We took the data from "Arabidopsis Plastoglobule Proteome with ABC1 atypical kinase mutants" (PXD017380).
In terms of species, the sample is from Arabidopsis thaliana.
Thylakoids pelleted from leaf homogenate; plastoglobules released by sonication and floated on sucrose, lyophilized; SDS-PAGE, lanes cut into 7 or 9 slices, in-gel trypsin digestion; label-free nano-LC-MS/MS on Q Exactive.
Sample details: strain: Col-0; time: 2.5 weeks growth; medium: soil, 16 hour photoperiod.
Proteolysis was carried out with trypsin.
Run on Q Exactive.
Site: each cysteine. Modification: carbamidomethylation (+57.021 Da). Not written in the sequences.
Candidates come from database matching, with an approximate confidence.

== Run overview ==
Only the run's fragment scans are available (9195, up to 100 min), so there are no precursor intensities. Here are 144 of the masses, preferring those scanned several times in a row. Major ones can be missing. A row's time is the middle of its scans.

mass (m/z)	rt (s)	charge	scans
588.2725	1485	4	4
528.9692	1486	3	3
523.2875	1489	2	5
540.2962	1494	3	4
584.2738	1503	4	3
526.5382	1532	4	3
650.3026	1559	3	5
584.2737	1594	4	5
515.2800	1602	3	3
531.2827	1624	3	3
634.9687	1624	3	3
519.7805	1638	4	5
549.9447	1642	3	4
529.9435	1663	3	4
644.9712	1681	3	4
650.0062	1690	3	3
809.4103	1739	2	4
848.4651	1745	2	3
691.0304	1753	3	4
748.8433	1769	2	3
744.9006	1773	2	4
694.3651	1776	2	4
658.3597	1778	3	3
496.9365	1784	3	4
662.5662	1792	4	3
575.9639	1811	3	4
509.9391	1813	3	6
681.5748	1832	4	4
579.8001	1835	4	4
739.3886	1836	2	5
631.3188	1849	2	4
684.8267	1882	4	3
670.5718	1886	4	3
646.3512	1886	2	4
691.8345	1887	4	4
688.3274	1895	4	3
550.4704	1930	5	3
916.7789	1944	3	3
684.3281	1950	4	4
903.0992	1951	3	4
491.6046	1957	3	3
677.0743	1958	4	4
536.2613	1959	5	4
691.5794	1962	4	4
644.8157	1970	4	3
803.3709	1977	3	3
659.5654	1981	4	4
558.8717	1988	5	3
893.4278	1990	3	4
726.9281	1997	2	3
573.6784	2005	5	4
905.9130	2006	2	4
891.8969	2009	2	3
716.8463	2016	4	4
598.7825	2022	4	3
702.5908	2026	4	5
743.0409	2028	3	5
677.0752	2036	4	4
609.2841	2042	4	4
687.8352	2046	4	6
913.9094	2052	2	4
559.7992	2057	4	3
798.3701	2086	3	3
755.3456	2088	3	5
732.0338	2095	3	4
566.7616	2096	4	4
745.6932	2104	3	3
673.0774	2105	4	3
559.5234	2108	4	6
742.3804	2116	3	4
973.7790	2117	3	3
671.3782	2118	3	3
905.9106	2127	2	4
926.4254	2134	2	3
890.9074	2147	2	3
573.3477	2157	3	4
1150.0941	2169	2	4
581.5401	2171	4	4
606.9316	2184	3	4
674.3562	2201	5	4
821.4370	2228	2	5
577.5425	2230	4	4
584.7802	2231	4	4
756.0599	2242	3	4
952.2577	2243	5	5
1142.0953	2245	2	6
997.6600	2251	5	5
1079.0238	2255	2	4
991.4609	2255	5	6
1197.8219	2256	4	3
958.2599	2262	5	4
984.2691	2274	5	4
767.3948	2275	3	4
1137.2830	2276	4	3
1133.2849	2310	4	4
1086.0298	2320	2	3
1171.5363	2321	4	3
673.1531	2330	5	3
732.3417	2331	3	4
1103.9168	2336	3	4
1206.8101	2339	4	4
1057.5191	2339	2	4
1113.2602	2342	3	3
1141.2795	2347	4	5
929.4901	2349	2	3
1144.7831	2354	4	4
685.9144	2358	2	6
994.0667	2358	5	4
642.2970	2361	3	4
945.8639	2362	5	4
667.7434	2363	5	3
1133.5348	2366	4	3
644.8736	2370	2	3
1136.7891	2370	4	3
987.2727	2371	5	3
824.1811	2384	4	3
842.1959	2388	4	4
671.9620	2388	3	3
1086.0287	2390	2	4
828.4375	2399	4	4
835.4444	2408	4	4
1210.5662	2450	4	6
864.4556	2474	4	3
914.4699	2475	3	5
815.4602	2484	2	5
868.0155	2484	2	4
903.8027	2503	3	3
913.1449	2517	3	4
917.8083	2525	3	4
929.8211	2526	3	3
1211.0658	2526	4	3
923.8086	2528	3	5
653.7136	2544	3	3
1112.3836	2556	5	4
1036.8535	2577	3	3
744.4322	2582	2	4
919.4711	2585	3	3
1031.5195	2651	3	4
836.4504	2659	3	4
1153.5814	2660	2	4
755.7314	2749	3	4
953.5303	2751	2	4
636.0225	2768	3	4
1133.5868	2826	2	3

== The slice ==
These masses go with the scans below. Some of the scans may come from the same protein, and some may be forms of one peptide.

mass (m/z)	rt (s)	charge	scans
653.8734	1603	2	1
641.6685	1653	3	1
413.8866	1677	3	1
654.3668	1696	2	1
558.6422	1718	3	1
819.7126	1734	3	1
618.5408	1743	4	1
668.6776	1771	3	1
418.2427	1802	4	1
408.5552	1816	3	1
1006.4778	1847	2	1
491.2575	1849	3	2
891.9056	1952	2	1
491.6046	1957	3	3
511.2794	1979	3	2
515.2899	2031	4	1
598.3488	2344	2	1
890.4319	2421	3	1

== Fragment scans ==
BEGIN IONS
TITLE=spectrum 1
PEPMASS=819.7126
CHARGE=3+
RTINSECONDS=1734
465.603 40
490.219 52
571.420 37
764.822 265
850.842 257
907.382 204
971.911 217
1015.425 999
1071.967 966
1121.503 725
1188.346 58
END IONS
What each peak is: {"y7++": 490.219, "y12++": 764.822, "y14++ +GD": 850.842, "y15++ +L": 907.382, "y16++ +E": 971.911, "y17++ +S": 1015.425, "y18++ +I": 1071.967, "y19++ +V": 1121.503}
Assignment: SKVISELGDSAFEDQCGR[+14.0157]CER, probability 0.20; SKVISELGDSAFEDQCGRCE[+14.0157]R, probability 0.10
The doubt is over which residue is modified.
Protein: Beta carbonic anhydrase 1, chloroplastic (BCA1, P27140), if the peptide is right

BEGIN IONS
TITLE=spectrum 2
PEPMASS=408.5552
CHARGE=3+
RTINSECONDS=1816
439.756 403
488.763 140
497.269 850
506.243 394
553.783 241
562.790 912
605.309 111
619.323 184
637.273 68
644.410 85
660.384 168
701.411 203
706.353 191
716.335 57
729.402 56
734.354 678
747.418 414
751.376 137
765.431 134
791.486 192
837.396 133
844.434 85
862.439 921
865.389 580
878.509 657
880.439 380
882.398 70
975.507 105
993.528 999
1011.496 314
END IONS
What each peak is: {"y5": 644.410, "y6 +F": 791.486, "y7 +S": 878.509, "y7++": 439.756, "y8 +D": 993.528, "y8++": 497.269, "y9++ +M": 562.790, "y8-H2O": 975.507, "y8-NH3++": 488.763, "y9-H2O++": 553.783}
Assignment: VMDSFRVEKI, probability 0.99
Protein: PsbP domain-containing protein 1, chloroplastic (PPD1, O23403)

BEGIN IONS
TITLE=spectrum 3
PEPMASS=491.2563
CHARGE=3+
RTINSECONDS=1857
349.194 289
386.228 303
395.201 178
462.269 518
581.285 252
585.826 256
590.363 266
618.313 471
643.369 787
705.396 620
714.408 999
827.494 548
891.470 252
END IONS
What each peak is: {"y4": 462.269, "y5 +K": 590.363, "y6 +D": 705.396, "y7 +W": 891.470, "y10++ +SAW": 618.313, "b4": 395.201, "b5 +W": 581.285}
Assignment: HVSAWWDKISSR, probability 0.99
Protein: Glutathione S-transferase F10 (GSTF10, P42761)

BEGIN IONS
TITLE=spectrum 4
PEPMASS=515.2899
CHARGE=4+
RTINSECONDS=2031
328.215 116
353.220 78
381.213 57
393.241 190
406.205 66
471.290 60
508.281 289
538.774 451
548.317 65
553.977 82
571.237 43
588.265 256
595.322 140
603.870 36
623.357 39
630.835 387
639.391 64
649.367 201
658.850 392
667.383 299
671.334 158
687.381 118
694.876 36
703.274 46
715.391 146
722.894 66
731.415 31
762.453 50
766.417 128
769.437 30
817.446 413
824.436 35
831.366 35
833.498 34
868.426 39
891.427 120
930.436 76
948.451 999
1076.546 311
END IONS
What each peak is: {"y4": 508.281, "y5 +Y": 671.334, "y7 +GY": 891.427, "y8 +G": 948.451, "y9 +K": 1076.546, "y9++": 538.774, "y10++ +L": 595.322, "y11++ +A": 630.835, "y12++ +L": 687.381, "y14++ +GT": 766.417, "y15+++ +K": 553.977, "y8-H2O": 930.436, "b4-H2O": 381.213, "b7-H2O": 667.383, "b13-H2O++": 603.870, "b16-H2O++": 824.436}
Assignment: EGLVKGTLALKGGYYDFVK, probability 0.99
Protein: Beta carbonic anhydrase 1, chloroplastic (BCA1, P27140)

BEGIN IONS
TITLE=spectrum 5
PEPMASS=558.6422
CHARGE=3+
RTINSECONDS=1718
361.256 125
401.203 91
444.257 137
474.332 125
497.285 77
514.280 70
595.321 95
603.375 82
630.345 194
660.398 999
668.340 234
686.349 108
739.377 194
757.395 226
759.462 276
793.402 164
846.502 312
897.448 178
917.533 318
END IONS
What each peak is: {"y4": 474.332, "y5 +E": 603.375, "y6 +G": 660.398, "y7 +V": 759.462, "y8 +S": 846.502, "y9 +A": 917.533, "b6": 686.349, "b7 +A": 757.395, "b6-H2O": 668.340, "b7-H2O": 739.377, "b9-H2O": 897.448, "int GEIT": 401.203}
Assignment: ENVKNTAASVGEITLK, probability 0.90
Protein: Oxygen-evolving enhancer protein 1-1, chloroplastic (PSBO1, P23321) (or a close relative)

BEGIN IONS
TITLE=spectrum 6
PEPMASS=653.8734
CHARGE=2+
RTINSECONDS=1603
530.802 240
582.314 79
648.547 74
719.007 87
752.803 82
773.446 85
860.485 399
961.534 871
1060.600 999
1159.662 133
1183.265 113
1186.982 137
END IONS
What each peak is: {"y7": 773.446, "y8 +S": 860.485, "y9 +T": 961.534, "y10 +V": 1060.600, "y10++": 530.802, "y11 +V": 1159.662}
Assignment: FVVTSNGDVLKK, probability 0.90
Protein: NADPH-dependent alkenal/one oxidoreductase, chloroplastic (AOR, Q9ZUC1)

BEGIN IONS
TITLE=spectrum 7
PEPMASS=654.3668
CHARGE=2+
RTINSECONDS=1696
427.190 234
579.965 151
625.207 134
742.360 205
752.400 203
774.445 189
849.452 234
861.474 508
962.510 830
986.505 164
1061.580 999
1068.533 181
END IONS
Relative to scan 6, the neutral mass is about 0.99 Da heavier. Shifted by that mass: scan 6's y7 to 774.445, y8 to 861.474, y9 to 962.510, y10 to 1061.580.
What each peak is: {"y7": 774.445, "y8 +S": 861.474, "y9 +T": 962.510, "y10 +V": 1061.580}
Assignment: FVVTSN[+0.9840]GDVLKK, probability 0.60
Protein: NADPH-dependent alkenal/one oxidoreductase, chloroplastic (AOR, Q9ZUC1), if the peptide is right

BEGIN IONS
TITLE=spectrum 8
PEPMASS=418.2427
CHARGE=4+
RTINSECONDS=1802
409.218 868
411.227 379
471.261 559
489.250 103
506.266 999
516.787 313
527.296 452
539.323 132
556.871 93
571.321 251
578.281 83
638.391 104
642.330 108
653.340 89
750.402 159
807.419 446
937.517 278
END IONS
What each peak is: {"y3 +FSR": 409.218, "y4 +P": 506.266, "y5 +F": 653.340, "y6 +P": 750.402, "y7 +G": 807.419, "y9++ +PK": 516.787, "b6": 638.391, "y4-NH3": 489.250, "int PVVD": 411.227, "int PKGPF": 527.296}
Assignment: VKPVVDPKGPFPFSR, probability 0.90
Protein: NADPH-dependent alkenal/one oxidoreductase, chloroplastic (AOR, Q9ZUC1)

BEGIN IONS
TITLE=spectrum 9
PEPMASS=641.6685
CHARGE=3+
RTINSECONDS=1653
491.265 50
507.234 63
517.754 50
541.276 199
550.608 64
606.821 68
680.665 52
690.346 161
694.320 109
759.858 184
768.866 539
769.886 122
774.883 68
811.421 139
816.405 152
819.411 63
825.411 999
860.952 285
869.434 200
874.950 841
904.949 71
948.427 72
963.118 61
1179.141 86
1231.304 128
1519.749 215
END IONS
What each peak is: none
Assignment: no confident match

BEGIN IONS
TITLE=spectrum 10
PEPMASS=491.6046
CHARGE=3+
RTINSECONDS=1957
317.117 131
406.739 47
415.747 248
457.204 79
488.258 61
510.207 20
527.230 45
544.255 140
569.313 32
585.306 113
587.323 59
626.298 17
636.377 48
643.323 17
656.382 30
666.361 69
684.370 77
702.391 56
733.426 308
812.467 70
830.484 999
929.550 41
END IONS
What each peak is: {"y5": 636.377, "y6 +P": 733.426, "y7 +P": 830.484, "y7++": 415.747, "y8 +V": 929.550, "b5": 544.255, "b6 +V": 643.323, "y7-H2O": 812.467, "y7-H2O++": 406.739, "b5-NH3": 527.230, "b6-NH3": 626.298, "int PPFDK": 585.306, "int PFDKV": 587.323, "int PPFDKV": 684.370}
Assignment: NIANMVPPFDKVK, probability 0.90
Protein: Beta carbonic anhydrase 1, chloroplastic (BCA1, P27140) (or a close relative)

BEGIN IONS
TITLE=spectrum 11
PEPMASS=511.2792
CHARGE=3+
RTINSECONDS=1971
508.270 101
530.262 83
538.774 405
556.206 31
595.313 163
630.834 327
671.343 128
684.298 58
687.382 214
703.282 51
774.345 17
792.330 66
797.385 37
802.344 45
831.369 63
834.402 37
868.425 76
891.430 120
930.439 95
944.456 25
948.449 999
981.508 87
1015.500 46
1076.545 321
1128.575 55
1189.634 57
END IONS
Against scan 4, the neutral mass is about 526.31 Da lighter. Recurring here: that scan's y5, y7, y8, y9, y9++, y10++, y11++ and y12++.
What each peak is: {"y4": 508.270, "y5 +Y": 671.343, "y6 +Y": 834.402, "y7 +G": 891.430, "y8 +G": 948.449, "y9 +K": 1076.545, "y9++": 538.774, "y10 +L": 1189.634, "y10++": 595.313, "y11++ +A": 630.834, "y12++ +L": 687.382, "y8-H2O": 930.439, "y9-NH3++": 530.262}
Assignment: GTLALKGGYYDFVK, probability 0.99
Protein: Beta carbonic anhydrase 1, chloroplastic (BCA1, P27140)

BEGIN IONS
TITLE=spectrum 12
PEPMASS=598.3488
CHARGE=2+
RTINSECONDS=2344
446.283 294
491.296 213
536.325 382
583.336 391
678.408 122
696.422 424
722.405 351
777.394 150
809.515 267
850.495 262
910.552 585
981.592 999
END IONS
What each peak is: {"y3 +WKL": 446.283, "y4 +H": 583.336, "y5 +L": 696.422, "y6 +I": 809.515, "y7 +T": 910.552, "y8 +A": 981.592, "y8++": 491.296}
Assignment: DVATILHWKL, probability 0.99
Protein: Beta carbonic anhydrase 1, chloroplastic (BCA1, P27140)

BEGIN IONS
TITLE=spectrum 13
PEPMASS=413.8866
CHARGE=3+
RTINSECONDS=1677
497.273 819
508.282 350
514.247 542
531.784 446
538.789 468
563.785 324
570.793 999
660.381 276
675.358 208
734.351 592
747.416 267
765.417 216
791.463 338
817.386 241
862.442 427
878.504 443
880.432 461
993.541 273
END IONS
Relative to scan 2, this peptide measures about 15.99 Da heavier. Recurring here: scan 2's y7, y8 and y8++. Shifted by that mass, divided by the ion's charge: scan 2's y9++ to 570.793.
What each peak is: {"y6": 791.463, "y7 +S": 878.504, "y8 +D": 993.541, "y8++": 497.273, "y9++ +M[+15.9949]": 570.793, "y9-CH4SO++": 538.789}
Assignment: VM[+15.9949]DSFRVEKI, probability 0.90
Protein: PsbP domain-containing protein 1, chloroplastic (PPD1, O23403)

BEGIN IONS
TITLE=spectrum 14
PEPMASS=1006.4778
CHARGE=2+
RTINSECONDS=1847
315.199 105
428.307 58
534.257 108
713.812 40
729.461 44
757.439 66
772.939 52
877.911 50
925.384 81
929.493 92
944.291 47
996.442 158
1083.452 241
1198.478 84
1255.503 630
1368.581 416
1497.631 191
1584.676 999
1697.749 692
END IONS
What each peak is: {"y7": 925.384, "y9 +SA": 1083.452, "y10 +D": 1198.478, "y11 +G": 1255.503, "y12 +L": 1368.581, "y13 +E": 1497.631, "y14 +S": 1584.676, "y15 +I": 1697.749, "b3 +SKV": 315.199, "b7": 757.439, "b9 +GD": 929.493}
Assignment: SKVISELGDSAFE[+14.0157]DQCGR, probability 0.20; SKVISELGDSAFED[+14.0157]QCGR, probability 0.15
The doubt is over which residue is modified.
Protein: Beta carbonic anhydrase 1, chloroplastic (BCA1, P27140), if the peptide is right

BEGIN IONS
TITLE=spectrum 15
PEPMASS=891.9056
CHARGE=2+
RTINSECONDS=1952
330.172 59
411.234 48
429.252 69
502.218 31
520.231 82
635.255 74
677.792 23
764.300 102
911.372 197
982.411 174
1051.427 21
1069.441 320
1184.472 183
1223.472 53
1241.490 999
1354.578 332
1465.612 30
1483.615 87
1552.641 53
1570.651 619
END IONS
What each peak is: {"y4": 520.231, "y5 +D": 635.255, "y6 +E": 764.300, "y7 +F": 911.372, "y8 +A": 982.411, "y9 +S": 1069.441, "y10 +D": 1184.472, "y11 +G": 1241.490, "y12 +L": 1354.578, "y12++": 677.792, "y13 +E": 1483.615, "y14 +S": 1570.651, "y4-H2O": 502.218, "y9-H2O": 1051.427, "y11-H2O": 1223.472, "y13-H2O": 1465.612, "y14-H2O": 1552.641}
Assignment: VISELGDSAFEDQCGR, probability 0.99
Protein: Beta carbonic anhydrase 1, chloroplastic (BCA1, P27140)

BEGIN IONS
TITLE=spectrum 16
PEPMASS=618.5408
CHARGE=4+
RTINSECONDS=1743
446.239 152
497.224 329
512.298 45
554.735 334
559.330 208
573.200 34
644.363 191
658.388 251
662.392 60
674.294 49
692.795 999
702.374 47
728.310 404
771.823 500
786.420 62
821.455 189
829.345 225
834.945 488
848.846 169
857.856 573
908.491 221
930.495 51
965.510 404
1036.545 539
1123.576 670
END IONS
What each peak is: {"y7++": 497.224, "y8++ +D": 554.735, "y10++ +FE": 692.795, "y11++ +A": 728.310, "y12++ +S": 771.823, "y13++ +D": 829.345, "y14++ +G": 857.856, "b6": 644.363, "y14-H2O++": 848.846}
Assignment: SKVISELGDSAFEDQCGR[+28.0313]CER, probability 0.35
Protein: Beta carbonic anhydrase 1, chloroplastic (BCA1, P27140), if the peptide is right

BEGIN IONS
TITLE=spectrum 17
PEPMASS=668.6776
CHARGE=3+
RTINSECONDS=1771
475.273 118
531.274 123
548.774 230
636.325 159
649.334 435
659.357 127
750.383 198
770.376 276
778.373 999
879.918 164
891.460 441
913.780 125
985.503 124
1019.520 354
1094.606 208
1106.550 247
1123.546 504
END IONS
What each peak is: {"y6": 770.376, "y8 +SK": 985.503, "b5": 649.334, "b6 +E": 778.373, "b7 +I": 891.460, "b8 +Q": 1019.520, "b9 +S": 1106.550, "b14++": 879.918, "y9-NH3++": 548.774, "a6": 750.383}
Assignment: RLTYDEIQSKTYMEVK, probability 0.90
Protein: Oxygen-evolving enhancer protein 1-1, chloroplastic (PSBO1, P23321) (or a close relative)

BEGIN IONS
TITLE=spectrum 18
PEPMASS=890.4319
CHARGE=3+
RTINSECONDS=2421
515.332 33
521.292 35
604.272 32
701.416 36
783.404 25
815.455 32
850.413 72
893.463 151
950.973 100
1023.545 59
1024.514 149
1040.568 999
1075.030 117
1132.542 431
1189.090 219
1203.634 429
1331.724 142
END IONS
What each peak is: {"y4": 515.332, "y5 +W": 701.416, "y6 +N": 815.455, "y8 +PQ": 1040.568, "y9 +Y": 1203.634, "y10 +K": 1331.724, "y14++": 893.463, "y15++ +D": 950.973, "y16++ +F": 1024.514, "y17++ +T": 1075.030, "y18++ +D": 1132.542, "y19++ +I": 1189.090, "y8-NH3": 1023.545}
Assignment: EYIDTFDGYSFKYPQNWIQVR, probability 0.99
Protein: PsbP domain-containing protein 1, chloroplastic (PPD1, O23403)

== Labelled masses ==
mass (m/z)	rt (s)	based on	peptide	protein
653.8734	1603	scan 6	FVVTSNGDVLKK	AOR
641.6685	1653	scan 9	unknown	-
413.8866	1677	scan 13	VM[+15.9949]DSFRVEKI	PPD1
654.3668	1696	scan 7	FVVTSN[+0.9840]GDVLKK (uncertain)	AOR, if the peptide is right
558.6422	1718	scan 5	ENVKNTAASVGEITLK	PSBO1 (or a close relative)
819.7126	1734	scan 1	SKVISELGDSAFEDQCGR[+14.0157]CER (only a guess)	BCA1, if the peptide is right
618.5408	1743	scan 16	SKVISELGDSAFEDQCGR[+28.0313]CER (only a guess)	BCA1, if the peptide is right
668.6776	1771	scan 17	RLTYDEIQSKTYMEVK	PSBO1 (or a close relative)
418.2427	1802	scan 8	VKPVVDPKGPFPFSR	AOR
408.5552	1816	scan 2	VMDSFRVEKI	PPD1
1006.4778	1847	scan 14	SKVISELGDSAFE[+14.0157]DQCGR (only a guess)	BCA1, if the peptide is right
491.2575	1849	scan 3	HVSAWWDKISSR	GSTF10
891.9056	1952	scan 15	VISELGDSAFEDQCGR	BCA1
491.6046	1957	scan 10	NIANMVPPFDKVK	BCA1 (or a close relative)
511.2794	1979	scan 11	GTLALKGGYYDFVK	BCA1
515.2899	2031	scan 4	EGLVKGTLALKGGYYDFVK	BCA1
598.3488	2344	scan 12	DVATILHWKL	BCA1
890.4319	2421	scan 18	EYIDTFDGYSFKYPQNWIQVR	PPD1

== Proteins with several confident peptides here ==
- Scans 2, 13 and 18: 2 peptides of PsbP domain-containing protein 1, chloroplastic (PPD1, O23403). These scans cover residues 111-131 and 278-287 of its 287 residues.
- Scans 4, 10, 11, 12 and 15: 5 peptides of Beta carbonic anhydrase 1, chloroplastic (BCA1, P27140). These scans cover residues 190-202, 264-279, 300-318 and 338-347 of its 347 residues. 1 of the peptides could also come from a close relative. Scans 1, 14 and 16 may belong here too.
- Scans 5 and 17: 2 peptides of Oxygen-evolving enhancer protein 1-1, chloroplastic (PSBO1, P23321). These scans cover residues 91-106 and 273-288 of its 332 residues. Each could also come from a close relative.
- Scans 6 and 8: 2 peptides of NADPH-dependent alkenal/one oxidoreductase, chloroplastic (AOR, Q9ZUC1). These scans cover residues 328-339 and 349-363 of its 386 residues. Scan 7 may belong here too.